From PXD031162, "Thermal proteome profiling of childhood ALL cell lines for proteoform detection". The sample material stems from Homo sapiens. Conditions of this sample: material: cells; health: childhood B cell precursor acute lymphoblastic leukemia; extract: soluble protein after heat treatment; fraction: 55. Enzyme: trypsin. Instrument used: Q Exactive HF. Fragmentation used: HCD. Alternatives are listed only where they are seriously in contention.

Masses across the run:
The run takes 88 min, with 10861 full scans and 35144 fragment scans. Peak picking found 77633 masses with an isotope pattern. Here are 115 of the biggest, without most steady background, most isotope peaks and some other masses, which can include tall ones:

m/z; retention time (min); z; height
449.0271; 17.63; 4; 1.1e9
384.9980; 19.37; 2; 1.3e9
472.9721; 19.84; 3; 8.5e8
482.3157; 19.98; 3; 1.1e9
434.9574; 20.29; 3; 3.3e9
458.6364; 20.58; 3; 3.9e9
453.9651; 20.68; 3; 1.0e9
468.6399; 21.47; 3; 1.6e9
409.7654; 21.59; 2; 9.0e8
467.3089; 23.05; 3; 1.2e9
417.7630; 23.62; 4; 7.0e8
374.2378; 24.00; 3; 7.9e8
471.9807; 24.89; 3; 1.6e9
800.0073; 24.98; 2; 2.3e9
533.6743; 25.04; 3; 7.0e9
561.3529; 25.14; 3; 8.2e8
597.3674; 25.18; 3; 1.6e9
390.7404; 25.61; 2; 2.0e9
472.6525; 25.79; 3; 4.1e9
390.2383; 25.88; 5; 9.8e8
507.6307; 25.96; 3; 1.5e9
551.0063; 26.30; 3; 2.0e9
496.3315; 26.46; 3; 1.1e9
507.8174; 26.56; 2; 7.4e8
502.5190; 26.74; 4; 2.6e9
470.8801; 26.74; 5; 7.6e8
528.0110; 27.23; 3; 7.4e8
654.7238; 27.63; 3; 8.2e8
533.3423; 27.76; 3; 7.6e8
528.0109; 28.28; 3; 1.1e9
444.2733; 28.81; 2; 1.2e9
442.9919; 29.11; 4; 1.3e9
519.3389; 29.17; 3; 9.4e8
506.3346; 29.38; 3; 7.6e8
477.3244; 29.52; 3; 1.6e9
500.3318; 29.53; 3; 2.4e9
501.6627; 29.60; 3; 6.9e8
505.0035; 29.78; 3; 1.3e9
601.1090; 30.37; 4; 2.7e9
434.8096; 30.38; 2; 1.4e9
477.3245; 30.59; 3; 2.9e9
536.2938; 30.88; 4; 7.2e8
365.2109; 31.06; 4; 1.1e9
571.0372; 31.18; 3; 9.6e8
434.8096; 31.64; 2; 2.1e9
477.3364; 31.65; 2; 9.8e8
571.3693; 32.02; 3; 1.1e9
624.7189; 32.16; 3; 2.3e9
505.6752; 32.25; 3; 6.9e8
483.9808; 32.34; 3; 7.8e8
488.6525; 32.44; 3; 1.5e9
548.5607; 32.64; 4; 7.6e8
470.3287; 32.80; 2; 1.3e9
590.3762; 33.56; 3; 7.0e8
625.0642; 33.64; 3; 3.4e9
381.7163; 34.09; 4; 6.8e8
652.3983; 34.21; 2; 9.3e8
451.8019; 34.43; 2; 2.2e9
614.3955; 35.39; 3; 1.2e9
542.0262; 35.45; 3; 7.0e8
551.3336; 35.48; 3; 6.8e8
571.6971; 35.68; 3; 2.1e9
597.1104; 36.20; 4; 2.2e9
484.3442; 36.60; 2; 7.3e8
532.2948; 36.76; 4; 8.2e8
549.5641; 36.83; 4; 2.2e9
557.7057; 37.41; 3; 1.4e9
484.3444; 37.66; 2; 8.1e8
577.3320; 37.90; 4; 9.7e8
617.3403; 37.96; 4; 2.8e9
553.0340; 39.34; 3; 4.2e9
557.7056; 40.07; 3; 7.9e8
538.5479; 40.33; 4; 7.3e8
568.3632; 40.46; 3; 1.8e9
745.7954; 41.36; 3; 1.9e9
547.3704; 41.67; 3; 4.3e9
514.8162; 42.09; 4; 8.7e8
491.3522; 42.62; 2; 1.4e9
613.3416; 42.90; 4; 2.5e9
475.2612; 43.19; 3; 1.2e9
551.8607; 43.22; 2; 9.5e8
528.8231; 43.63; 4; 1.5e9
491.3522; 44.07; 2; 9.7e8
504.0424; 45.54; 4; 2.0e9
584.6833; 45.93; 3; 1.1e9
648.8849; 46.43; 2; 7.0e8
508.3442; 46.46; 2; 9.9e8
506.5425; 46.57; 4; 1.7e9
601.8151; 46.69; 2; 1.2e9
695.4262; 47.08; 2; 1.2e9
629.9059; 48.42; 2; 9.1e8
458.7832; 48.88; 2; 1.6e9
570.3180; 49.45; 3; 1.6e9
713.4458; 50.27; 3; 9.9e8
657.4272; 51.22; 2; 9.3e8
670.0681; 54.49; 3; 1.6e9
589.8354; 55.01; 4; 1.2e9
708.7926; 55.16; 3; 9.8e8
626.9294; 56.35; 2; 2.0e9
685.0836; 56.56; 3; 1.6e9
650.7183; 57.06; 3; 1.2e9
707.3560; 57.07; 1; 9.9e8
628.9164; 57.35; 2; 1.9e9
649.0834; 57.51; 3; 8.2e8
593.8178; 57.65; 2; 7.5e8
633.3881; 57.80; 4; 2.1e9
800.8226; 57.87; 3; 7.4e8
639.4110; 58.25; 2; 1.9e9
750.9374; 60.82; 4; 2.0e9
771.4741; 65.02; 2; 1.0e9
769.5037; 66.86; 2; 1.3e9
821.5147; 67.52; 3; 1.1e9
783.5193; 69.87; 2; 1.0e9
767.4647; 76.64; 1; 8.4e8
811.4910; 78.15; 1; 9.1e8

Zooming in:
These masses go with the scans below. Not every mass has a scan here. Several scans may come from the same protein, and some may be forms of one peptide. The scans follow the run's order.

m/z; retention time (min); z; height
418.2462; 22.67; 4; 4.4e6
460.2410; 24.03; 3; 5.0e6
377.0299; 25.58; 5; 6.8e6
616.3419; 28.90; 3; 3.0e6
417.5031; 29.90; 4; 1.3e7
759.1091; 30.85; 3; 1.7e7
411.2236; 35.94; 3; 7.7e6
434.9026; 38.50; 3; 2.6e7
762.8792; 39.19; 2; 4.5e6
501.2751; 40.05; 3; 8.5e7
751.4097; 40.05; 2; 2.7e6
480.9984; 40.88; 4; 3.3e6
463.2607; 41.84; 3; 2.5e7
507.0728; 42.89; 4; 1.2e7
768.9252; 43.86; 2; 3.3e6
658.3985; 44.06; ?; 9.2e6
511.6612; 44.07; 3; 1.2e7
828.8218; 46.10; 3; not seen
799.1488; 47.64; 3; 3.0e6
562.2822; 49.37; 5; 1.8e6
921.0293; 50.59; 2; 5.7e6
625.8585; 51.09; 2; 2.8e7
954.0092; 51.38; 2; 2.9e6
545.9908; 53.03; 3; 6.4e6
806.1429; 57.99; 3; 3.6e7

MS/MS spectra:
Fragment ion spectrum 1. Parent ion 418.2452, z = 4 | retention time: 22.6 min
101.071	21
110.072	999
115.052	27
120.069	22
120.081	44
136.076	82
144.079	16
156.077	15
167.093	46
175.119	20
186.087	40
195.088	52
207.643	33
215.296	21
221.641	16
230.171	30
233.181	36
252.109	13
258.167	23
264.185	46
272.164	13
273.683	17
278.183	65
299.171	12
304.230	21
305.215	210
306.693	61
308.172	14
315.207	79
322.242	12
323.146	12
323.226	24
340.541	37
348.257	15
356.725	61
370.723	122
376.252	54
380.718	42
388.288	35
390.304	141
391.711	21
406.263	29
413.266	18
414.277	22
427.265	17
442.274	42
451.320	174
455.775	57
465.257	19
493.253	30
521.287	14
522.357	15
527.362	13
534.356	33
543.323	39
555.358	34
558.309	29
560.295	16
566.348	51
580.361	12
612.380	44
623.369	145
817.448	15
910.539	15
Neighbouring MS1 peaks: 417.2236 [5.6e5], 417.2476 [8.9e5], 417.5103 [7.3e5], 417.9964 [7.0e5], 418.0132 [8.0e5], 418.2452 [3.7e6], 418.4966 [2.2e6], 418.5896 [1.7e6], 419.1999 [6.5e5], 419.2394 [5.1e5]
Annotation: 451.320 [y1] | 566.348 [y2] | 623.369 [y3] | 380.718 [y4^2+] | 817.448 [y5] | 558.309 [y8^2+] | 555.358 [b2] | 278.183 [b2^2+] | 612.380 [b3] | 306.693 [b3^2+] | 370.723 [b4^2+] | 427.265 [b5^2+] | 910.539 [b6] | 455.775 [b6^2+] | 521.287 [y7-NH3^2+] | 390.304 [a1] | 527.362 [a2] | 167.093 [HG-CO internal] | 186.087 [GQ internal] | 195.088 [HG internal] | 252.109 [GHG internal] | 299.171 [GQL internal] | 308.172 [LGH internal] | 323.146 [HGQ internal] | 101.071 [Q immonium] | 110.072 [H immonium] | 305.215 [tag ion]
Top hit: [TMTpro]-LHGQLGHGDK[TMTpro]
Certainty: 0.95
Source protein: Serine/threonine-protein kinase Nek9 (NEK9, Q8TD19)

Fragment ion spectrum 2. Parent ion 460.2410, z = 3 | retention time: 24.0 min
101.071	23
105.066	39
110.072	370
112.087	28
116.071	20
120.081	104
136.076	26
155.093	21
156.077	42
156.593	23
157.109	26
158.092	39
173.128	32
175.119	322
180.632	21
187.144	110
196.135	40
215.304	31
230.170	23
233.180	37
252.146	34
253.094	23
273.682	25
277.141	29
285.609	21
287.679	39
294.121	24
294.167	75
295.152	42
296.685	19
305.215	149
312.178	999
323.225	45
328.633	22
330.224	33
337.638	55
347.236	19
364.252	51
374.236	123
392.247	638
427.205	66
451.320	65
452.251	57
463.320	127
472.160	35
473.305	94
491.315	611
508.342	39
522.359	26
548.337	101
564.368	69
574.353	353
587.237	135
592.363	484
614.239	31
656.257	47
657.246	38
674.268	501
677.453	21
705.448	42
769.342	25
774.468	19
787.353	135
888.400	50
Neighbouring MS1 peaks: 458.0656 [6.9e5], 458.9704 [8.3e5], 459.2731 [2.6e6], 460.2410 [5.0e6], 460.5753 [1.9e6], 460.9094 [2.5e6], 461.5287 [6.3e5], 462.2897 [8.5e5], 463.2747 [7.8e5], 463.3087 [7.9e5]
Annotation: 175.119 [y1] | 312.178 [y2] | 156.593 [y2^2+] | 427.205 [y3] | 587.237 [y4] | 294.121 [y4^2+] | 674.268 [y5] | 337.638 [y5^2+] | 787.353 [y6] | 888.400 [y7] | 392.247 [b1] | 491.315 [b2] | 592.363 [b3] | 705.448 [b4] | 157.109 [y1-H2O] | 158.092 [y1-NH3] | 294.167 [y2-H2O] | 295.152 [y2-NH3] | 285.609 [y4-NH3^2+] | 656.257 [y5-H2O] | 657.246 [y5-NH3] | 328.633 [y5-H2O^2+] | 769.342 [y6-H2O] | 473.305 [b2-H2O] | 574.353 [b3-H2O] | 774.468 [b5-H2O] | 364.252 [a1] | 463.320 [a2] | 564.368 [a3] | 677.453 [a4] | 253.094 [DH internal] | 110.072 [H immonium] | 112.087 [R-NH3 immonium] | 305.215 [tag ion]
Top hit: [TMTpro]-SVTLSC[Carbamidomethyl]DHR
Certainty: 0.99
Source protein: Dihydrolipoyllysine-residue acetyltransferase component of pyruvate dehydrogenase complex, mitochondrial (DLAT, P10515)

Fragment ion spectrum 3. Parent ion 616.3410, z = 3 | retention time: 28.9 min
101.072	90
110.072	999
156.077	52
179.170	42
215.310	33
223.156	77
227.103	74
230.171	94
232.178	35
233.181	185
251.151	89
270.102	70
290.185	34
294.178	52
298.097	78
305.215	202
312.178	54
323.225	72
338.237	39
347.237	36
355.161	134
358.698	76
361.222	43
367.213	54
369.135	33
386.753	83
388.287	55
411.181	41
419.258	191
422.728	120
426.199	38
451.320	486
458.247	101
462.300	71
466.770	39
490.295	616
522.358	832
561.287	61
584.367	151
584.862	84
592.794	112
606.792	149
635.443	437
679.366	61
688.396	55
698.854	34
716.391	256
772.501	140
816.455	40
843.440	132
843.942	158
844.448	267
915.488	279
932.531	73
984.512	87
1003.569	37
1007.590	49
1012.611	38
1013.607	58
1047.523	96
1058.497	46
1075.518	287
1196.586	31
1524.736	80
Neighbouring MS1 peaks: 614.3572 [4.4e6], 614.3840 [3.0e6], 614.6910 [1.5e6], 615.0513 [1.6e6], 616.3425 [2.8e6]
Annotation: 451.320 [y1] | 522.358 [y2] | 635.443 [y3] | 772.501 [y4] | 386.753 [y4^2+] | 932.531 [y5] | 466.770 [y5^2+] | 1003.569 [y6] | 679.366 [y9^2+] | 419.258 [b1] | 490.295 [b2] | 716.391 [b4] | 844.448 [b5] | 915.488 [b6] | 1075.518 [b7] | 606.792 [b8^2+] | 698.854 [b10^2+] | 1058.497 [b7-NH3] | 462.300 [a2] | 688.396 [a4] | 816.455 [a5] | 1047.523 [a7] | 223.156 [HL-CO internal] | 227.103 [PE internal] | 251.151 [HL internal] | 270.102 [C[Carbamidomethyl]H-CO internal] | 298.097 [C[Carbamidomethyl]H internal] | 355.161 [PEQ internal] | 369.135 [AC[Carbamidomethyl]H internal] | 411.181 [C[Carbamidomethyl]HL internal] | 426.199 [APEQ internal] | 101.072 [Q immonium] | 110.072 [H immonium] | 305.215 [tag ion]
Top hit: [TMTpro]-NAPEQAC[Carbamidomethyl]HLAK[TMTpro]
Certainty: 0.99
Source protein: 14-3-3 protein gamma (YWHAG, P61981)

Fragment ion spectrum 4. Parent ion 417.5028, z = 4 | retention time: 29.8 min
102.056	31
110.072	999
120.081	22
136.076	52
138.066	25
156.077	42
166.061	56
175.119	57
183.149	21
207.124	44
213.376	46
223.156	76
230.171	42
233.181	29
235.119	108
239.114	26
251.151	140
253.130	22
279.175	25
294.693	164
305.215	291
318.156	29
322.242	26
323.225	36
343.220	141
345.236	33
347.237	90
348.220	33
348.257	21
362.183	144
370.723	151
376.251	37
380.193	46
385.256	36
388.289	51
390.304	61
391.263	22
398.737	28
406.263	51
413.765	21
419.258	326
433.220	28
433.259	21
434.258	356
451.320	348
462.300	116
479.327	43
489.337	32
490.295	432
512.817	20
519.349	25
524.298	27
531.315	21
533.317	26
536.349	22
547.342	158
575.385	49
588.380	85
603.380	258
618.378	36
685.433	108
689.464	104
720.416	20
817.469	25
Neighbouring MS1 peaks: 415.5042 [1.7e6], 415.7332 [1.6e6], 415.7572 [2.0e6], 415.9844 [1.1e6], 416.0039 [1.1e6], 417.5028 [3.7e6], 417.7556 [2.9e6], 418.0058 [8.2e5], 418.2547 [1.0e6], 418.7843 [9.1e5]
Annotation: 451.320 [y1] | 588.380 [y2] | 294.693 [y2^2+] | 685.433 [y3] | 343.220 [y3^2+] | 419.258 [b1] | 490.295 [b2] | 603.380 [b3] | 370.723 [b4^2+] | 398.737 [y4-H2O^2+] | 524.298 [y6-NH3^2+] | 391.263 [a1] | 462.300 [a2] | 575.385 [a3] | 207.124 [PH-CO internal] | 223.156 [IH-CO internal] | 235.119 [PH internal] | 251.151 [IH internal] | 362.183 [HLE-H2O internal] | 380.193 [HLE internal] | 102.056 [E immonium] | 110.072 [H immonium] | 305.215 [tag ion]
Top hit: [TMTpro]-NAIHLEPHK[TMTpro]
Certainty: 0.99
Source protein: Headcase protein homolog (HECA, Q9UBI9)

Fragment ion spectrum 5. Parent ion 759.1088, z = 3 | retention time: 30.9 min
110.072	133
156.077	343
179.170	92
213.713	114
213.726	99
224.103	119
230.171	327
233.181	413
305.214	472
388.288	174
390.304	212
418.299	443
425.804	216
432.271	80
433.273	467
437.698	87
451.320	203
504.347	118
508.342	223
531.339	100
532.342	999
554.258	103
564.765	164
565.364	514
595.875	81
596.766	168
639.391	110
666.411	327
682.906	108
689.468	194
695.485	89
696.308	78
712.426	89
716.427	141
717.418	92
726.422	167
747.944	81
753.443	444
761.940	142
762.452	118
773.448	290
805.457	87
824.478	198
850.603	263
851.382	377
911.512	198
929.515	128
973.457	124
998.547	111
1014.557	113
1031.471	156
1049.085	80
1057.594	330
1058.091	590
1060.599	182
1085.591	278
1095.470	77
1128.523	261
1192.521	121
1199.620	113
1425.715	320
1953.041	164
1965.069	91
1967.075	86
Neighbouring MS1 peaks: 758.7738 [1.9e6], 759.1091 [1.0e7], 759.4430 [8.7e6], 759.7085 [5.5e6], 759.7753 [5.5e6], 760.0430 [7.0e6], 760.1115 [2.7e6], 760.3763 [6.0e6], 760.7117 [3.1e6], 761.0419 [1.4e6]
Annotation: 451.320 [y1] | 508.342 [y2] | 565.364 [y3] | 666.411 [y4] | 753.443 [y5] | 824.478 [y6] | 911.512 [y7] | 998.547 [y8] | 1199.620 [y10] | 1425.715 [y12] | 929.515 [y13^2+] | 418.299 [b1] | 850.603 [b2] | 425.804 [b2^2+] | 595.875 [b5^2+] | 639.391 [b6^2+] | 682.906 [b7^2+] | 726.422 [b8^2+] | 761.940 [b9^2+] | 805.457 [b10^2+] | 717.418 [b8-H2O^2+] | 390.304 [a1] | 773.448 [K[TMTpro]PEN internal] | 305.214 [tag ion]
Top hit: [TMTpro]-IK[TMTpro]PENSSSASTGGK[TMTpro]
Certainty: 0.99
Source protein: Cytospin-A (SPECC1L, Q69YQ0)

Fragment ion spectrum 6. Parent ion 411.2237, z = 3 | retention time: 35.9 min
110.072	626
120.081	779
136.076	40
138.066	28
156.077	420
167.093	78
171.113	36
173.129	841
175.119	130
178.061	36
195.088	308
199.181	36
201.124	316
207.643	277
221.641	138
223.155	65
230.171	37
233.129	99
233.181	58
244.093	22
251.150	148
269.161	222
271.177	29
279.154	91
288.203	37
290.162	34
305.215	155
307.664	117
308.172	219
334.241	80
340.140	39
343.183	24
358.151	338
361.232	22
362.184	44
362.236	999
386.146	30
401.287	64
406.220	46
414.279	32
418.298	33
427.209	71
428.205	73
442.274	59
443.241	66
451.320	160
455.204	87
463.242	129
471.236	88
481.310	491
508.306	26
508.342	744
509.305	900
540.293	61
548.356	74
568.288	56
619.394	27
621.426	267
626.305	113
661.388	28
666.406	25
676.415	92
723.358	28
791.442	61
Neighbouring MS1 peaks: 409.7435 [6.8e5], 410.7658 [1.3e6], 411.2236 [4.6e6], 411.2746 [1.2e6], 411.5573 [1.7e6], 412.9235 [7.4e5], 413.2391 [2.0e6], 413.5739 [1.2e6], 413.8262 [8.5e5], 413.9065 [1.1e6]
Annotation: 156.077 [y1] | 269.161 [y2] | 406.220 [y3] | 463.242 [y4] | 626.305 [y5] | 723.358 [y6] | 362.184 [y6^2+] | 362.236 [b1] | 509.305 [b2] | 138.066 [y1-H2O] | 251.150 [y2-H2O] | 334.241 [a1] | 481.310 [a2] | 167.093 [GH-CO internal] | 195.088 [GH internal] | 308.172 [GHL internal] | 358.151 [YGH internal] | 455.204 [PYGH internal] | 471.236 [YGHL internal] | 568.288 [PYGHL internal] | 110.072 [H immonium] | 120.081 [F immonium] | 136.076 [Y immonium] | 305.215 [tag ion]
Top hit: [TMTpro]-GFPYGHLH
Certainty: 0.99
Source protein: PX domain-containing protein kinase-like protein (PXK, Q7Z7A4)

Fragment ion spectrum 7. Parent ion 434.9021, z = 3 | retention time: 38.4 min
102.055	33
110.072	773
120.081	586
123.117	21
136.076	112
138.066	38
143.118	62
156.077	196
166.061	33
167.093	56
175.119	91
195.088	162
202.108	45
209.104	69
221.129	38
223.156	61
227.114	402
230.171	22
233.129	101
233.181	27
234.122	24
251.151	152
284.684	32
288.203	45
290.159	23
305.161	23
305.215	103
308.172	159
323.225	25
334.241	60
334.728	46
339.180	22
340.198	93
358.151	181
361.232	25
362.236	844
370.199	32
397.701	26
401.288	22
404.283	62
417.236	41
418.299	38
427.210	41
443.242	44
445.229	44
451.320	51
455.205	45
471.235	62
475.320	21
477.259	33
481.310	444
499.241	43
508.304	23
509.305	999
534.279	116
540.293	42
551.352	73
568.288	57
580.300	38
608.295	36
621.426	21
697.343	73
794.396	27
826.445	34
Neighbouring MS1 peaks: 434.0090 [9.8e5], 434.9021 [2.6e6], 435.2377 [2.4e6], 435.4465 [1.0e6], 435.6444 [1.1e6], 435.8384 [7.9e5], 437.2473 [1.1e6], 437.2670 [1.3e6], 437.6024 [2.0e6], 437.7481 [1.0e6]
Relative to scan 6, the neutral mass is about 71.04 Da heavier. The peaks in common include scan 6's b1 and b2. Moved by the same mass: that scan's y1 to 227.114 (y2 here), y2 to 340.198 (y3 here), y3 to 477.259 (y4 here), y4 to 534.279 (y5 here), y5 to 697.343 (y6 here).
Annotation: 227.114 [y2] | 340.198 [y3] | 477.259 [y4] | 534.279 [y5] | 697.343 [y6] | 794.396 [y7] | 397.701 [y7^2+] | 471.235 [y8^2+] | 362.236 [b1] | 509.305 [b2] | 826.445 [b5] | 209.104 [y2-H2O] | 334.241 [a1] | 481.310 [a2] | 167.093 [GH-CO internal] | 195.088 [GH internal] | 223.156 [HL-CO internal] | 251.151 [HL internal] | 308.172 [GHL internal] | 358.151 [YGH internal] | 445.229 [GHLH internal] | 455.205 [PYGH internal] | 568.288 [PYGHL internal] | 110.072 [H immonium] | 120.081 [F immonium] | 136.076 [Y immonium] | 305.215 [tag ion]
Top hit: [TMTpro]-GFPYGHLHA
Certainty: 0.99
Source protein: PX domain-containing protein kinase-like protein (PXK, Q7Z7A4)

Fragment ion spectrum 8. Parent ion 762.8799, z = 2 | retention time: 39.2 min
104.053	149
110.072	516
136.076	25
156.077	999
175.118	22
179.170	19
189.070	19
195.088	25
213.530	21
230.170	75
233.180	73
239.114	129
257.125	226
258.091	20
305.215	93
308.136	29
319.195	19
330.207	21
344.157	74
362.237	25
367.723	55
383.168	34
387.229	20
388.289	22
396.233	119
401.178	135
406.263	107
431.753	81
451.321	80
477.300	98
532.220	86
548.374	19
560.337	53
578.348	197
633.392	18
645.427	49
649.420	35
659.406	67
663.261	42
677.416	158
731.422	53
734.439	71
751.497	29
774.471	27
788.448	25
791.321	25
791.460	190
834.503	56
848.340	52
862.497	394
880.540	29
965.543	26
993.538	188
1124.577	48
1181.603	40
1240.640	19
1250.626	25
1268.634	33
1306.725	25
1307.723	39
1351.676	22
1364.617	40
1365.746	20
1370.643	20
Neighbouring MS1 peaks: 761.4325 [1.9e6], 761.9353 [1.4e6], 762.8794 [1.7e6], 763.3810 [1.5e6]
Annotation: 156.077 [y1] | 257.125 [y2] | 344.157 [y3] | 401.178 [y4] | 532.220 [y5] | 663.261 [y6] | 791.321 [y8] | 848.340 [y9] | 406.263 [b1] | 477.300 [b2] | 578.348 [b3] | 677.416 [b4] | 734.439 [b5] | 791.460 [b6] | 862.497 [b7] | 993.538 [b8] | 1124.577 [b9] | 1181.603 [b10] | 1268.634 [b11] | 239.114 [y2-H2O] | 383.168 [y4-H2O] | 560.337 [b3-H2O] | 659.406 [b4-H2O] | 1250.626 [b11-H2O] | 1351.676 [b12-H2O] | 649.420 [a4] | 834.503 [a7] | 965.543 [a8] | 1240.640 [a11] | 189.070 [MG internal] | 104.053 [M immonium] | 110.072 [H immonium] | 305.215 [tag ion]
Top hit: [TMTpro]-TATVGGAMMGSTH
Certainty: 0.99
Source protein: Splicing factor 3B subunit 2 (SF3B2, Q13435)

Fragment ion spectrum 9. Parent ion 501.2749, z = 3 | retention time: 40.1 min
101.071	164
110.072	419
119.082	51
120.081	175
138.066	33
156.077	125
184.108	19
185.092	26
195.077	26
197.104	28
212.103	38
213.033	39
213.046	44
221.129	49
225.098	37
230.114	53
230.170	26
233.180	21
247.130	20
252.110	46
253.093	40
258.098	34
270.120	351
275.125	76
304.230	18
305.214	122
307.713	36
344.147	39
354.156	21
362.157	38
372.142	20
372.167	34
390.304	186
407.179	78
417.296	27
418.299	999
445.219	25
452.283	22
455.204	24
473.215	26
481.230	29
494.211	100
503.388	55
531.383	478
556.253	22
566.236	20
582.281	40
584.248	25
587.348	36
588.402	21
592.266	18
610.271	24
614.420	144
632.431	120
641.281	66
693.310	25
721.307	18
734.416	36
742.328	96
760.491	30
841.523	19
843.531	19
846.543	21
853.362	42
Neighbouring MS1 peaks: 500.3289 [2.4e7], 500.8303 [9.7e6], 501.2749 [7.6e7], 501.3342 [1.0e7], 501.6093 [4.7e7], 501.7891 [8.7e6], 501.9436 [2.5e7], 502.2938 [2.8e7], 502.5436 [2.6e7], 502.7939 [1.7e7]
Annotation: 270.120 [y2] | 407.179 [y3] | 494.211 [y4] | 641.281 [y5] | 742.328 [y6] | 418.299 [b1] | 531.383 [b2] | 632.431 [b3] | 760.491 [b4] | 252.110 [y2-H2O] | 253.093 [y2-NH3] | 853.362 [y7-NH3] | 614.420 [b3-H2O] | 843.531 [b5-H2O] | 390.304 [a1] | 503.388 [a2] | 197.104 [SH-CO internal] | 212.103 [TQ-H2O internal] | 225.098 [SH internal] | 230.114 [TQ internal] | 247.130 [HH-CO internal] | 275.125 [HH internal] | 344.147 [SHH-H2O internal] | 354.156 [FSH-H2O internal] | 362.157 [SHH internal] | 372.167 [FSH internal] | 473.215 [TFSH internal] | 101.071 [Q immonium] | 110.072 [H immonium] | 120.081 [F immonium] | 305.214 [tag ion]
Top hit: [TMTpro]-LITQTFSHHN
Certainty: 0.99
Source protein: Nuclear migration protein nudC (NUDC, Q9Y266)

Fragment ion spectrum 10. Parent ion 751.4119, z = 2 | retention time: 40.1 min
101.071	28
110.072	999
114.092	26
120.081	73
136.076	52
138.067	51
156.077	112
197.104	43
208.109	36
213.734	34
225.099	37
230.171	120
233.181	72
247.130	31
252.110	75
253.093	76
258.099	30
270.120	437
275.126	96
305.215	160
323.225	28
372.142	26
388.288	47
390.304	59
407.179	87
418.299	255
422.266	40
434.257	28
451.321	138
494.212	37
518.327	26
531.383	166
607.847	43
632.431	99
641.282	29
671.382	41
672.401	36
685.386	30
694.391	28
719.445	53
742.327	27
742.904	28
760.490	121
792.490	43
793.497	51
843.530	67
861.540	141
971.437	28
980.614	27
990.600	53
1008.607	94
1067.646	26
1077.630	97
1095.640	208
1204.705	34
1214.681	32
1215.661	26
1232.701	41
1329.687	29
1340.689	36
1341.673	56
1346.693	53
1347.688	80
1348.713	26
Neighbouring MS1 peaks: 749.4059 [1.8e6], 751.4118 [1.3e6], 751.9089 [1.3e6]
Same neutral mass as scan 9, in a different charge state and at about the same time. The peaks in common include that scan's b2, b3, b4, y2, y3, y4, y5 and y6.
Annotation: 270.120 [y2] | 407.179 [y3] | 494.212 [y4] | 641.282 [y5] | 742.327 [y6] | 971.437 [y8] | 418.299 [b1] | 531.383 [b2] | 632.431 [b3] | 760.490 [b4] | 861.540 [b5] | 1008.607 [b6] | 1095.640 [b7] | 1232.701 [b8] | 685.386 [b9^2+] | 252.110 [y2-H2O] | 253.093 [y2-NH3] | 843.530 [b5-H2O] | 990.600 [b6-H2O] | 1077.630 [b7-H2O] | 1214.681 [b8-H2O] | 1215.661 [b8-NH3] | 607.847 [b8-H2O^2+] | 390.304 [a1] | 980.614 [a6] | 1067.646 [a7] | 1204.705 [a8] | 742.904 [precursor-NH3^2+] | 197.104 [SH-CO internal] | 225.099 [SH internal] | 247.130 [HH-CO internal] | 275.126 [HH internal] | 101.071 [Q immonium] | 110.072 [H immonium] | 120.081 [F immonium] | 305.215 [tag ion]
Top hit: [TMTpro]-LITQTFSHHN
Certainty: 0.99
Source protein: Nuclear migration protein nudC (NUDC, Q9Y266)

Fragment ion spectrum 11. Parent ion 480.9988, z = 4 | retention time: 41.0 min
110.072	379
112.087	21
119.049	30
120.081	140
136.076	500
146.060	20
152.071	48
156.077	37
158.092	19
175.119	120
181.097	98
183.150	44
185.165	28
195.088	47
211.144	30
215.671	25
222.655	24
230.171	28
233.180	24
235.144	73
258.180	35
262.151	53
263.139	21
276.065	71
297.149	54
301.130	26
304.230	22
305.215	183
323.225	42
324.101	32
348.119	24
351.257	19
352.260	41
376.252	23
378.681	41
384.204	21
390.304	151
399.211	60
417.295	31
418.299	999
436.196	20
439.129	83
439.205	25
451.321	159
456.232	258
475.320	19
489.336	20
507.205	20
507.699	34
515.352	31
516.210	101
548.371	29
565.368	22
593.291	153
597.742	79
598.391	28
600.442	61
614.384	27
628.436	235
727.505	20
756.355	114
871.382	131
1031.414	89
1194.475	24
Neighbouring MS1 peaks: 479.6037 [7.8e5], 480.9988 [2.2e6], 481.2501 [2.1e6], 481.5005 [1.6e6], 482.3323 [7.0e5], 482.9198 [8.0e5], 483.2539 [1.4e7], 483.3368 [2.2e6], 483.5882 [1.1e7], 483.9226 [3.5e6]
Annotation: 175.119 [y1] | 262.151 [y2] | 399.211 [y3] | 456.232 [y4] | 593.291 [y5] | 297.149 [y5^2+] | 756.355 [y6] | 378.681 [y6^2+] | 871.382 [y7] | 436.196 [y7^2+] | 1031.414 [y8] | 516.210 [y8^2+] | 1194.475 [y9] | 597.742 [y9^2+] | 418.299 [b1] | 515.352 [b2] | 628.436 [b3] | 727.505 [b4] | 158.092 [y1-NH3] | 439.205 [y4-NH3] | 507.205 [y8-H2O^2+] | 507.699 [y8-NH3^2+] | 390.304 [a1] | 600.442 [a3] | 183.150 [PL-CO internal] | 195.088 [HG internal] | 211.144 [PL internal] | 235.144 [VY-CO internal] | 263.139 [VY internal] | 276.065 [C[Carbamidomethyl]D internal] | 301.130 [YH internal] | 324.101 [YC[Carbamidomethyl] internal] | 439.129 [YC[Carbamidomethyl]D internal] | 110.072 [H immonium] | 112.087 [R-NH3 immonium] | 136.076 [Y immonium] | 305.215 [tag ion]
Top hit: [TMTpro]-LPLVYC[Carbamidomethyl]DYHGHSR
Certainty: 0.99
Source protein: Cytosolic carboxypeptidase 1 (AGTPBP1, Q9UPW5)

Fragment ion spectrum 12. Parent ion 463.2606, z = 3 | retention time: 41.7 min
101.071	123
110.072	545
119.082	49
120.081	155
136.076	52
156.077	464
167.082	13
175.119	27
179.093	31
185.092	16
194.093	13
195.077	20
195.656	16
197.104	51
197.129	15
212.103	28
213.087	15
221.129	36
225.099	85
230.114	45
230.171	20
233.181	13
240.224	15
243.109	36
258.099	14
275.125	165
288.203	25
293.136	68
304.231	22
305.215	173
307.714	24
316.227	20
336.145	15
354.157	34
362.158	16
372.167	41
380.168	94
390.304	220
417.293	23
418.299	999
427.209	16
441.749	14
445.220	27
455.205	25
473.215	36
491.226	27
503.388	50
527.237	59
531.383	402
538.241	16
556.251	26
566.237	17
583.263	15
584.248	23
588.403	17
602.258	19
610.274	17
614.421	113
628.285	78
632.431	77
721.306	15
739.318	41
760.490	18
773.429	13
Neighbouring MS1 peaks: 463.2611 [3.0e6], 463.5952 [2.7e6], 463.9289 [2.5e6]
Compared with scan 9, this peptide measures about 114.04 Da lighter. The peaks in common include that scan's b1, b2, b3 and b4. Shifted by that mass: scan 9's y2 to 156.077 (y1 here), y3 to 293.136 (y2 here), y4 to 380.168 (y3 here), y5 to 527.237 (y4 here), y6 to 628.285 (y5 here).
Annotation: 156.077 [y1] | 293.136 [y2] | 380.168 [y3] | 527.237 [y4] | 628.285 [y5] | 418.299 [b1] | 531.383 [b2] | 632.431 [b3] | 760.490 [b4] | 275.125 [y2-H2O] | 362.158 [y3-H2O] | 610.274 [y5-H2O] | 739.318 [y6-NH3] | 614.421 [b3-H2O] | 390.304 [a1] | 503.388 [a2] | 197.104 [SH-CO internal] | 212.103 [TQ-H2O internal] | 225.099 [SH internal] | 230.114 [TQ internal] | 354.157 [FSH-H2O internal] | 372.167 [FSH internal] | 473.215 [TFSH internal] | 101.071 [Q immonium] | 110.072 [H immonium] | 120.081 [F immonium] | 305.215 [tag ion]
Top hit: [TMTpro]-LITQTFSHH
Certainty: 0.99
Source protein: Nuclear migration protein nudC (NUDC, Q9Y266)

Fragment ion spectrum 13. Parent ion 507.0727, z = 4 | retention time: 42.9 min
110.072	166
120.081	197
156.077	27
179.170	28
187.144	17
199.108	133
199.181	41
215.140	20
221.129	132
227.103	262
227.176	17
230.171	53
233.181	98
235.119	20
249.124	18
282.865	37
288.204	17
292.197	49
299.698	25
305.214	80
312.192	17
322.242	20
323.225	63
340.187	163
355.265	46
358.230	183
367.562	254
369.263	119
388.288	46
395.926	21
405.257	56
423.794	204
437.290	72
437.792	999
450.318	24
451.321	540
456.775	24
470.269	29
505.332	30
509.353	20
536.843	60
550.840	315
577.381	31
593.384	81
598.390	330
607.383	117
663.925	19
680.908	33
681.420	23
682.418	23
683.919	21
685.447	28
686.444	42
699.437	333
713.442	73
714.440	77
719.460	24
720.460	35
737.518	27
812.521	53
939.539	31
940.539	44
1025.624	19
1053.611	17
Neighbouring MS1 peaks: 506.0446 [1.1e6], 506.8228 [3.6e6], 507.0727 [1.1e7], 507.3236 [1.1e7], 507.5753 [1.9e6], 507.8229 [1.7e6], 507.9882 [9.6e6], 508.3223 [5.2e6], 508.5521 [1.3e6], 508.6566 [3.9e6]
Annotation: 451.321 [y1] | 598.390 [y2] | 299.698 [y2^2+] | 699.437 [y3] | 812.521 [y4] | 737.518 [b1] | 369.263 [b1^2+] | 437.792 [b2^2+] | 292.197 [b2^3+] | 550.840 [b4^2+] | 367.562 [b4^3+] | 607.383 [b5^2+] | 405.257 [b5^3+] | 663.925 [b6^2+] | 681.420 [y3-H2O] | 187.144 [IT-CO internal] | 199.108 [PE-CO internal] | 199.181 [LI-CO internal] | 215.140 [IT internal] | 221.129 [TF-CO internal] | 227.103 [PE internal] | 227.176 [LI internal] | 235.119 [HP internal] | 249.124 [TF internal] | 340.187 [PEL internal] | 110.072 [H immonium] | 120.081 [F immonium] | 305.214 [tag ion]
Top hit: [TMTpro]-K[TMTpro]HPELITFK[TMTpro]
Certainty: 0.99
Source protein: TBC1 domain family member 23 (TBC1D23, Q9NUY8)

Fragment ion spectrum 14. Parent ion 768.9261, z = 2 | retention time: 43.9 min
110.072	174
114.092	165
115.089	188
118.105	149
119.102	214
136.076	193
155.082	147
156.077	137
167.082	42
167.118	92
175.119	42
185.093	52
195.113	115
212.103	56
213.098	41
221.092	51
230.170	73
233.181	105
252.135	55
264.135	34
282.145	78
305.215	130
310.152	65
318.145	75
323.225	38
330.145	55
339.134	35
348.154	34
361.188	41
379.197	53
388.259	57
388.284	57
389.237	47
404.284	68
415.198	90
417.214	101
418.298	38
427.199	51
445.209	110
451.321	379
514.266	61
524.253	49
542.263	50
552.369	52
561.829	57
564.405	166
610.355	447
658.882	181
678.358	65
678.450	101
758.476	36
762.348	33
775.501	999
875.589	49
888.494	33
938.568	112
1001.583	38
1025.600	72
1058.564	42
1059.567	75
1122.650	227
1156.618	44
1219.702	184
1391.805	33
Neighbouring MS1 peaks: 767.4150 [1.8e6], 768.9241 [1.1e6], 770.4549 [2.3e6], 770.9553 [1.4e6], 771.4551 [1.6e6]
Annotation: 451.321 [y1] | 564.405 [y2] | 678.450 [y3] | 775.501 [y4] | 938.568 [y5] | 1025.600 [y6] | 1122.650 [y7] | 561.829 [y7^2+] | 1219.702 [y8] | 610.355 [y8^2+] | 658.882 [y9^2+] | 221.092 [b2] | 318.145 [b3] | 415.198 [b4] | 762.348 [b7] | 758.476 [y4-NH3] | 155.082 [GP internal] | 167.082 [PS-H2O internal] | 167.118 [PP-CO internal] | 185.093 [PS internal] | 195.113 [PP internal] | 212.103 [PN internal] | 252.135 [GPP internal] | 264.135 [PPS-H2O internal] | 282.145 [PPS internal] | 330.145 [PSY-H2O internal] | 348.154 [PSY internal] | 379.197 [PPPS internal] | 445.209 [PPSY internal] | 542.263 [PPPSY internal] | 136.076 [Y immonium] | 305.215 [tag ion]
Top hit: YGPPPSYPNLK[TMTpro]
Certainty: 0.99
Source protein: Splicing factor 3B subunit 2 (SF3B2, Q13435)

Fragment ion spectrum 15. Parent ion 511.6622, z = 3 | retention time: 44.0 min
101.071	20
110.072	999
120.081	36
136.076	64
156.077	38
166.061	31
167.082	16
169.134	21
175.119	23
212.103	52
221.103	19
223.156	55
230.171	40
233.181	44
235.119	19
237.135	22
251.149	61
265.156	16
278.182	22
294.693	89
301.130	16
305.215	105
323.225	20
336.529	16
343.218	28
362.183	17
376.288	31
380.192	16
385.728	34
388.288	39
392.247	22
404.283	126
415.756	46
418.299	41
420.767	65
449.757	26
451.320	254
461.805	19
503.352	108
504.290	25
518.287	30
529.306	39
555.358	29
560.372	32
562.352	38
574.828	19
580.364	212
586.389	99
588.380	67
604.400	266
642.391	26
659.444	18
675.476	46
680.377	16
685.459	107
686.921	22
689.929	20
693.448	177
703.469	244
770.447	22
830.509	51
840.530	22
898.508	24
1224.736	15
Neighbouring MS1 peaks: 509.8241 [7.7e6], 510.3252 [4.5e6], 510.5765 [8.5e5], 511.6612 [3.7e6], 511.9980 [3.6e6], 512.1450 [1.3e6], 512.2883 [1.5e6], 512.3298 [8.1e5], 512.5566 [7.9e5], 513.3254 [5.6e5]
Annotation: 451.320 [y1] | 580.364 [y2] | 693.448 [y3] | 830.509 [y4] | 415.756 [y4^2+] | 404.283 [b1] | 503.352 [b2] | 604.400 [b3] | 703.469 [b4] | 840.530 [b5] | 420.767 [b5^2+] | 562.352 [y2-H2O] | 586.389 [b3-H2O] | 685.459 [b4-H2O] | 376.288 [a1] | 675.476 [a4] | 223.156 [HL-CO internal] | 237.135 [VH internal] | 251.149 [HL internal] | 362.183 [HLE-H2O internal] | 380.192 [HLE internal] | 110.072 [H immonium] | 305.215 [tag ion]
Top hit: [TMTpro]-VVTVHLEK[TMTpro]
Certainty: 0.99
Source protein: Nuclear migration protein nudC (NUDC, Q9Y266)

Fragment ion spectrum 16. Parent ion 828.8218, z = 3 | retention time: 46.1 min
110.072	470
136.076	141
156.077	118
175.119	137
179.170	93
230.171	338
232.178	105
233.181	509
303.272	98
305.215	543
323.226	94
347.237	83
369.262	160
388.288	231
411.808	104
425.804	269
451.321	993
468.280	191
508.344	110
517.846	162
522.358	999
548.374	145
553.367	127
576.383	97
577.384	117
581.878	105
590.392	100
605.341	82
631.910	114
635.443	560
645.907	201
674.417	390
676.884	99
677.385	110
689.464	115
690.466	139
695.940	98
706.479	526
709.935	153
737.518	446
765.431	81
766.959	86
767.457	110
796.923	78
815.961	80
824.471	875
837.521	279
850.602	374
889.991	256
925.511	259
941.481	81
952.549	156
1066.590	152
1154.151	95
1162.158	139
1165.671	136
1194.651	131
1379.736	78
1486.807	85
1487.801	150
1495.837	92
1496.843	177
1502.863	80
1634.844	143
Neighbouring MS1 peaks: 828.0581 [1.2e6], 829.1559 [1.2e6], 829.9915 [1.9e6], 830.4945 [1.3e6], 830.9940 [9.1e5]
Annotation: 451.321 [y1] | 522.358 [y2] | 635.443 [y3] | 706.479 [y4] | 837.521 [y5] | 952.549 [y6] | 1066.590 [y7] | 1194.651 [y9] | 1379.736 [y11] | 1634.844 [y14] | 737.518 [b1] | 369.262 [b1^2+] | 850.602 [b2] | 425.804 [b2^2+] | 517.846 [b4^2+] | 553.367 [b5^2+] | 581.878 [b6^2+] | 645.907 [b7^2+] | 674.417 [b8^2+] | 709.935 [b9^2+] | 766.959 [b10^2+] | 824.471 [b11^2+] | 889.991 [b12^2+] | 925.511 [b13^2+] | 815.961 [b11-NH3^2+] | 305.215 [tag ion] | 767.457 [b10^2+ isotope]
Top hit: [TMTpro]-K[TMTpro]LPSAGQGANDMALAK[TMTpro]
Certainty: 0.99
Source protein: Cytospin-A (SPECC1L, Q69YQ0)

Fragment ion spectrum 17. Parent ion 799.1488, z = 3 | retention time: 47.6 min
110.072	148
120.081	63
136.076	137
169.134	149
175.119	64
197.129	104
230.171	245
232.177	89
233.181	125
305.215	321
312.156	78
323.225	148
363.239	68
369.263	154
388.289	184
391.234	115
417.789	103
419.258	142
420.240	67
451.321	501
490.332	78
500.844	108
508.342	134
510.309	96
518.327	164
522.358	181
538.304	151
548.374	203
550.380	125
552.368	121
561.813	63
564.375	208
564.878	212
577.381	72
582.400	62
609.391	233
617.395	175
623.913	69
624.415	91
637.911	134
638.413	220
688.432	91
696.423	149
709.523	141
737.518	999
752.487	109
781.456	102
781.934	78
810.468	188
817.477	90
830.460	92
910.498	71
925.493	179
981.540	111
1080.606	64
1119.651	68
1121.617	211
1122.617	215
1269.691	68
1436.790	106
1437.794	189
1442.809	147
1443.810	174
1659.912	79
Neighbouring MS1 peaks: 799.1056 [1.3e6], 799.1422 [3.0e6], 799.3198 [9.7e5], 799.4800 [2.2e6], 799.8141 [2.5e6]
Annotation: 451.321 [y1] | 522.358 [y2] | 609.391 [y3] | 696.423 [y4] | 810.468 [y5] | 925.493 [y6] | 1121.617 [y8] | 737.518 [b1] | 369.263 [b1^2+] | 417.789 [b2^2+] | 564.375 [b5^2+] | 637.911 [b6^2+] | 709.523 [a1] | 312.156 [PVD internal] | 391.234 [PPPV internal] | 538.304 [PPPVF internal] | 120.081 [F immonium] | 305.215 [tag ion] | 564.878 [b5^2+ isotope] | 1122.617 [y8 isotope]
Top hit: [TMTpro]-K[TMTpro]PPPVFPVDNSSAK[TMTpro]
Certainty: 0.99
Source protein: FMR1-interacting protein NUFIP2 (NUFIP2, Q7Z417)

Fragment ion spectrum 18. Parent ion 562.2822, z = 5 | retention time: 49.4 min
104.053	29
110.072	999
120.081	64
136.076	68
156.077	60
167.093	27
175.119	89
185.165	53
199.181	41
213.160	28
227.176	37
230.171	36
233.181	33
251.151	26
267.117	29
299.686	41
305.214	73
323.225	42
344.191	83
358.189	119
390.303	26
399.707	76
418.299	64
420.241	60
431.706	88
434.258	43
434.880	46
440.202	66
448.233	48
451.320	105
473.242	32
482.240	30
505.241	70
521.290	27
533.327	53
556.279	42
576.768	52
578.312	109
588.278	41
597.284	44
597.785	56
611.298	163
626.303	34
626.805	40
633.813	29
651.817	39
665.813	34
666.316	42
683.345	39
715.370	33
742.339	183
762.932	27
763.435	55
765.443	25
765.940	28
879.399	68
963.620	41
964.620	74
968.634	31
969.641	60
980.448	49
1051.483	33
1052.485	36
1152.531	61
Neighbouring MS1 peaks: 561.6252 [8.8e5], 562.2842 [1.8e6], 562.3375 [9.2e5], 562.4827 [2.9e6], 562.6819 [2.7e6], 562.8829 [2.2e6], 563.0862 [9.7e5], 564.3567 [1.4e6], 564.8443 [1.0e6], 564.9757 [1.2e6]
Annotation: 175.119 [y1] | 448.233 [y3] | 611.298 [y4] | 742.339 [y5] | 879.399 [y6] | 440.202 [y6^2+] | 980.448 [y7] | 1051.483 [y8] | 1152.531 [y9] | 576.768 [y9^2+] | 626.303 [y10^2+] | 434.258 [b1] | 521.290 [b2] | 578.312 [b3] | 715.370 [b4] | 358.189 [b4^2+] | 431.706 [b5^2+] | 505.241 [b6^2+] | 597.284 [b8^2+] | 665.813 [b9^2+] | 588.278 [b8-H2O^2+] | 185.165 [LV-CO internal] | 199.181 [LL-CO internal] | 213.160 [LV internal] | 227.176 [LL internal] | 251.151 [HL internal] | 104.053 [M immonium] | 110.072 [H immonium] | 120.081 [F immonium] | 136.076 [Y immonium] | 305.214 [tag ion] | 597.785 [b8^2+ isotope] | 626.805 [y10^2+ isotope] | 666.316 [b9^2+ isotope] | 1052.485 [y8 isotope]
Top hit: [TMTpro]-ESGHM[Oxidation]FPSHLLVTATHMYC[Carbamidomethyl]LR
Certainty: 0.99
Source protein: TBC1 domain family member 23 (TBC1D23, Q9NUY8)

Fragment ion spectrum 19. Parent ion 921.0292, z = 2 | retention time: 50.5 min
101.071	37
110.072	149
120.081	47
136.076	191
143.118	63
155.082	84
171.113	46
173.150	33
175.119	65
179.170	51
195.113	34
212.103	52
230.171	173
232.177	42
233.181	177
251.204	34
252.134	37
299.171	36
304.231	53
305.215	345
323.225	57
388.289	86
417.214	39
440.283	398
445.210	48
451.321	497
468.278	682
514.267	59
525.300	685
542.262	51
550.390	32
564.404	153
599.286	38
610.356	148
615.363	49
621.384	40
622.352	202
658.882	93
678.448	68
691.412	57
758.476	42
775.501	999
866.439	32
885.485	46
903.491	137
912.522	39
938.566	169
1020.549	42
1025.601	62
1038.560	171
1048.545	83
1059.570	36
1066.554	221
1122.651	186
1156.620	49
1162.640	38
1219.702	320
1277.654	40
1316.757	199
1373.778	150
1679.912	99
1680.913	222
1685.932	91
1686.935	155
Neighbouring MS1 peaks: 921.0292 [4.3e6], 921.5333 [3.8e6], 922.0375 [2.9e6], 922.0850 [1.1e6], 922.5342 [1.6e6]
Relative to scan 14, the neutral mass is about 304.21 Da heavier. The peaks in common include scan 14's y3, y4, y5, y6, y7, y8, y8^2+ and y9^2+. Moved by the same mass: scan 14's b2 to 525.300, b3 to 622.352, b7 to 1066.554.
Annotation: 451.321 [y1] | 564.404 [y2] | 678.448 [y3] | 775.501 [y4] | 938.566 [y5] | 1025.601 [y6] | 1122.651 [y7] | 1219.702 [y8] | 610.356 [y8^2+] | 1316.757 [y9] | 658.882 [y9^2+] | 1373.778 [y10] | 468.278 [b1] | 525.300 [b2] | 622.352 [b3] | 903.491 [b6] | 1066.554 [b7] | 1277.654 [b9] | 758.476 [y4-NH3] | 885.485 [b6-H2O] | 1048.545 [b7-H2O] | 440.283 [a1] | 1038.560 [a7] | 912.522 [precursor-NH3^2+] | 155.082 [GP internal] | 195.113 [PP internal] | 212.103 [PN internal] | 252.134 [GPP internal] | 445.210 [PPSY internal] | 542.262 [PPPSY internal] | 136.076 [Y immonium] | 305.215 [tag ion]
Top hit: [TMTpro]-YGPPPSYPNLK[TMTpro]
Certainty: 0.99
Source protein: Splicing factor 3B subunit 2 (SF3B2, Q13435)

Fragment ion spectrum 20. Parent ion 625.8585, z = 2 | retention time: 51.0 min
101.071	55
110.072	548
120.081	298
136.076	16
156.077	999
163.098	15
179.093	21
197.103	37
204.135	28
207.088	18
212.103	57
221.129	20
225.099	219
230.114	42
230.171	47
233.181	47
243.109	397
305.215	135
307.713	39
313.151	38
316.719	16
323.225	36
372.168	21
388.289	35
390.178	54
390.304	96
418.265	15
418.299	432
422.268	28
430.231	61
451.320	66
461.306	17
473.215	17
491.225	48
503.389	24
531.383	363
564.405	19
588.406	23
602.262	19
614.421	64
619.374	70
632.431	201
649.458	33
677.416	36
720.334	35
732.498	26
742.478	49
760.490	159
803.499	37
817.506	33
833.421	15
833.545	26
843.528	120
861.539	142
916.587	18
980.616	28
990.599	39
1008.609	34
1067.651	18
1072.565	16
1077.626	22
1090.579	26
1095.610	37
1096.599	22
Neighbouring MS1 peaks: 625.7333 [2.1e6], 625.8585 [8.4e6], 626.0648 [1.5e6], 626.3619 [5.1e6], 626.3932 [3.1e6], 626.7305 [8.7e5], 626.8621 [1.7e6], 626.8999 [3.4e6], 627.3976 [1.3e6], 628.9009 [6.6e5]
Compared with scan 12, this peptide measures about 137.06 Da lighter. Recurring here: that scan's b1, b2, b3, b4 and y1. Shifted by that mass: scan 12's y3 to 243.109 (y2 here), y4 to 390.178 (y3 here), y5 to 491.225 (y4 here).
Annotation: 156.077 [y1] | 243.109 [y2] | 390.178 [y3] | 491.225 [y4] | 720.334 [y6] | 833.421 [y7] | 418.299 [b1] | 531.383 [b2] | 632.431 [b3] | 760.490 [b4] | 861.539 [b5] | 1008.609 [b6] | 225.099 [y2-H2O] | 372.168 [y3-H2O] | 473.215 [y4-H2O] | 602.262 [y5-NH3] | 614.421 [b3-H2O] | 742.478 [b4-H2O] | 843.528 [b5-H2O] | 990.599 [b6-H2O] | 1077.626 [b7-H2O] | 390.304 [a1] | 503.389 [a2] | 732.498 [a4] | 833.545 [a5] | 980.616 [a6] | 212.103 [TQ-H2O internal] | 230.114 [TQ internal] | 101.071 [Q immonium] | 110.072 [H immonium] | 120.081 [F immonium] | 305.215 [tag ion]
Top hit: [TMTpro]-LITQTFSH
Certainty: 0.99
Source protein: Nuclear migration protein nudC (NUDC, Q9Y266)

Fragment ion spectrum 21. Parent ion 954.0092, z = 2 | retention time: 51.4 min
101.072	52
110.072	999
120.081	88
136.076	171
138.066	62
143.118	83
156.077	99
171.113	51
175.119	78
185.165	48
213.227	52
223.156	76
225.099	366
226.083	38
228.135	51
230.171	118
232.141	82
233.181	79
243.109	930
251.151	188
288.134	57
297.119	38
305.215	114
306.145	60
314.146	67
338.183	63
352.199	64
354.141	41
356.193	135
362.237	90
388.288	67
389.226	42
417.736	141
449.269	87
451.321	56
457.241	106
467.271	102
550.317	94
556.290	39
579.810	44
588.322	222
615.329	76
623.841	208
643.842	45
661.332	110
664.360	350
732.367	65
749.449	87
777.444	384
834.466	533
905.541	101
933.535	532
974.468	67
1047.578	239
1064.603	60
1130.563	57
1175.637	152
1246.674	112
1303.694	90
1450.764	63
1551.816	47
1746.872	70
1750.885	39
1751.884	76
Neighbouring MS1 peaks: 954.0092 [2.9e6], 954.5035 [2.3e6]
Annotation: 243.109 [y2] | 356.193 [y3] | 457.241 [y4] | 661.332 [y6] | 732.367 [y7] | 974.468 [y9] | 1130.563 [y11] | 362.237 [b1] | 449.269 [b2] | 550.317 [b3] | 664.360 [b4] | 777.444 [b5] | 834.466 [b6] | 933.535 [b7] | 1047.578 [b8] | 1175.637 [b9] | 1246.674 [b10] | 1303.694 [b11] | 1450.764 [b12] | 1551.816 [b13] | 225.099 [y2-H2O] | 338.183 [y3-H2O] | 749.449 [a5] | 905.541 [a7] | 143.118 [LG-CO internal] | 171.113 [LG internal] | 223.156 [LH-CO internal] | 228.135 [NL internal] | 251.151 [LH internal] | 288.134 [GFT-H2O internal] | 306.145 [GFT internal] | 314.146 [NQA internal] | 352.199 [TLH internal] | 101.072 [Q immonium] | 110.072 [H immonium] | 120.081 [F immonium] | 305.215 [tag ion]
Top hit: [TMTpro]-GSTNLGVNQAGFTLHS
Certainty: 0.90
Source protein: Alpha-adducin (ADD1, P35611)

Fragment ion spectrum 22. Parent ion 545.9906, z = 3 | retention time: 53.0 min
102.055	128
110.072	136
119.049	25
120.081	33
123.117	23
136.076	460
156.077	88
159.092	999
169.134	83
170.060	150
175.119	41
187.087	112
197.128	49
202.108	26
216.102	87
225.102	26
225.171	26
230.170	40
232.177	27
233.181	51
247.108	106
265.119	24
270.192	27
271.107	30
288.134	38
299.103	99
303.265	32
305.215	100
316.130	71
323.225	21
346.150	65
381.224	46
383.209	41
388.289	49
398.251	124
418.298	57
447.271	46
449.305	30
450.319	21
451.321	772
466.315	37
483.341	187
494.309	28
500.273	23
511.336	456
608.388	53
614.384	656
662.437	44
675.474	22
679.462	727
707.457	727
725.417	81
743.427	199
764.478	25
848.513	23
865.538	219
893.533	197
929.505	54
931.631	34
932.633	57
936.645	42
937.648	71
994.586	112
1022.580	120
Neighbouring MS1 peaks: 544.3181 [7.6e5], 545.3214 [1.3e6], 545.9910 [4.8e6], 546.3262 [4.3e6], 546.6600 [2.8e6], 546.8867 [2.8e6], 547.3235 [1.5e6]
Annotation: 451.321 [y1] | 614.384 [y2] | 743.427 [y3] | 929.505 [y4] | 270.192 [b2] | 398.251 [b3] | 511.336 [b4] | 608.388 [b5] | 707.457 [b6] | 893.533 [b7] | 447.271 [b7^2+] | 1022.580 [b8] | 725.417 [y3-H2O] | 381.224 [b3-NH3] | 494.309 [b4-NH3] | 483.341 [a4] | 679.462 [a6] | 865.538 [a7] | 994.586 [a8] | 169.134 [PV-CO internal] | 197.128 [PV internal] | 288.134 [WE-CO internal] | 316.130 [WE internal] | 383.209 [PVW internal] | 102.055 [E immonium] | 136.076 [Y immonium] | 159.092 [W immonium] | 305.215 [tag ion]
Top hit: RLQLPVWEYK[TMTpro]
Certainty: 0.99
Source protein: ATP-dependent RNA helicase DHX15 (DHX15, O43143)

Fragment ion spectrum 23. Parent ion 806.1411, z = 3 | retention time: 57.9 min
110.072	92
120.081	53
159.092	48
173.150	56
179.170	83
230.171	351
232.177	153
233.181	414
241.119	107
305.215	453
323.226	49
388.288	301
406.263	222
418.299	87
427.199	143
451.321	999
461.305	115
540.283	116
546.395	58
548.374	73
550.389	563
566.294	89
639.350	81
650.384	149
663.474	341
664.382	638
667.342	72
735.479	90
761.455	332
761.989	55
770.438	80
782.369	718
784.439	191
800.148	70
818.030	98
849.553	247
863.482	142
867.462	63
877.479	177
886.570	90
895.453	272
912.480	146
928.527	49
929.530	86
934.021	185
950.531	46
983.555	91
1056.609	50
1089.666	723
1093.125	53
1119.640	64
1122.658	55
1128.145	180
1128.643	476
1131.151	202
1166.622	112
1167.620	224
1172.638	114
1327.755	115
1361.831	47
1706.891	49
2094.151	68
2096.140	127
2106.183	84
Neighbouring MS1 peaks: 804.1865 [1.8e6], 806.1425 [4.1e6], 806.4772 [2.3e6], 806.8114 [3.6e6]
Annotation: 451.321 [y1] | 550.389 [y2] | 663.474 [y3] | 849.553 [y4] | 1089.666 [y6] | 818.030 [y8^2+] | 406.263 [b1] | 566.294 [b2] | 667.342 [b3] | 782.369 [b4] | 895.453 [b5] | 1327.755 [b6] | 664.382 [b6^2+] | 784.439 [b8^2+] | 877.479 [b9^2+] | 934.021 [b10^2+] | 983.555 [b11^2+] | 639.350 [a3] | 867.462 [a5] | 241.119 [PE[Methyl] internal] | 427.199 [PE[Methyl]W internal] | 540.283 [PE[Methyl]WL internal] | 546.395 [IK[TMTpro] internal] | 159.092 [W immonium] | 305.215 [tag ion]
Top hit: [TMTpro]-TC[Carbamidomethyl]TDIK[TMTpro]PE[Methyl]WLVK[TMTpro]
Certainty: 0.90
Source protein: ATP-dependent RNA helicase DHX15 (DHX15, O43143)

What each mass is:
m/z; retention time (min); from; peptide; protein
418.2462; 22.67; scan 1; [TMTpro]-LHGQLGHGDK[TMTpro]; NEK9
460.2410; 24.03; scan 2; [TMTpro]-SVTLSC[Carbamidomethyl]DHR; DLAT
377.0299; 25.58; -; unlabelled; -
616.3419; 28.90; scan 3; [TMTpro]-NAPEQAC[Carbamidomethyl]HLAK[TMTpro]; YWHAG
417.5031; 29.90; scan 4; [TMTpro]-NAIHLEPHK[TMTpro]; HECA
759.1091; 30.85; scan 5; [TMTpro]-IK[TMTpro]PENSSSASTGGK[TMTpro]; SPECC1L
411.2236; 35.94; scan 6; [TMTpro]-GFPYGHLH; PXK
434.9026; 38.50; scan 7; [TMTpro]-GFPYGHLHA; PXK
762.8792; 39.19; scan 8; [TMTpro]-TATVGGAMMGSTH; SF3B2
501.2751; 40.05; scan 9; [TMTpro]-LITQTFSHHN; NUDC
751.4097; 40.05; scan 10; [TMTpro]-LITQTFSHHN; NUDC
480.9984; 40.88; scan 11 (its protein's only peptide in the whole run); [TMTpro]-LPLVYC[Carbamidomethyl]DYHGHSR; AGTPBP1 (rests on one peptide)
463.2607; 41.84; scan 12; [TMTpro]-LITQTFSHH; NUDC
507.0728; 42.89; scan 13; [TMTpro]-K[TMTpro]HPELITFK[TMTpro]; TBC1D23
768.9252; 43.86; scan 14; YGPPPSYPNLK[TMTpro]; SF3B2
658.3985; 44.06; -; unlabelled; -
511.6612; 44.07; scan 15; [TMTpro]-VVTVHLEK[TMTpro]; NUDC
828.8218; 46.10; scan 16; [TMTpro]-K[TMTpro]LPSAGQGANDMALAK[TMTpro]; SPECC1L
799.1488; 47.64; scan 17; [TMTpro]-K[TMTpro]PPPVFPVDNSSAK[TMTpro]; NUFIP2
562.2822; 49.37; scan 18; [TMTpro]-ESGHM[Oxidation]FPSHLLVTATHMYC[Carbamidomethyl]LR; TBC1D23
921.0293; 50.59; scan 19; [TMTpro]-YGPPPSYPNLK[TMTpro]; SF3B2
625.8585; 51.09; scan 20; [TMTpro]-LITQTFSH; NUDC
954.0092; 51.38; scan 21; [TMTpro]-GSTNLGVNQAGFTLHS; ADD1
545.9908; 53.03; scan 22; RLQLPVWEYK[TMTpro]; DHX15
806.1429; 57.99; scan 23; [TMTpro]-TC[Carbamidomethyl]TDIK[TMTpro]PE[Methyl]WLVK[TMTpro]; DHX15

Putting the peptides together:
- Scans 5 and 16: 2 peptides of Cytospin-A (SPECC1L, Q69YQ0). These scans cover residues 26-39 and 137-152 of its 1117 residues.
- Scans 6 and 7: 2 peptides of PX domain-containing protein kinase-like protein (PXK, Q7Z7A4). These scans cover residues 283-291 of its 578 residues.
- Scans 8, 14 and 19: 2 peptides of Splicing factor 3B subunit 2 (SF3B2, Q13435). These scans cover residues 639-649 and 792-804 of its 895 residues.
- Scans 9, 10, 12, 15 and 20: 4 peptides of Nuclear migration protein nudC (NUDC, Q9Y266). These scans cover residues 54-63 and 240-247 of its 331 residues.
- Scans 13 and 18: 2 peptides of TBC1 domain family member 23 (TBC1D23, Q9NUY8). These scans cover residues 601-621 and 649-657 of its 699 residues.
- Scans 22 and 23: 2 peptides of ATP-dependent RNA helicase DHX15 (DHX15, O43143). These scans cover residues 134-143 and 749-760 of its 795 residues.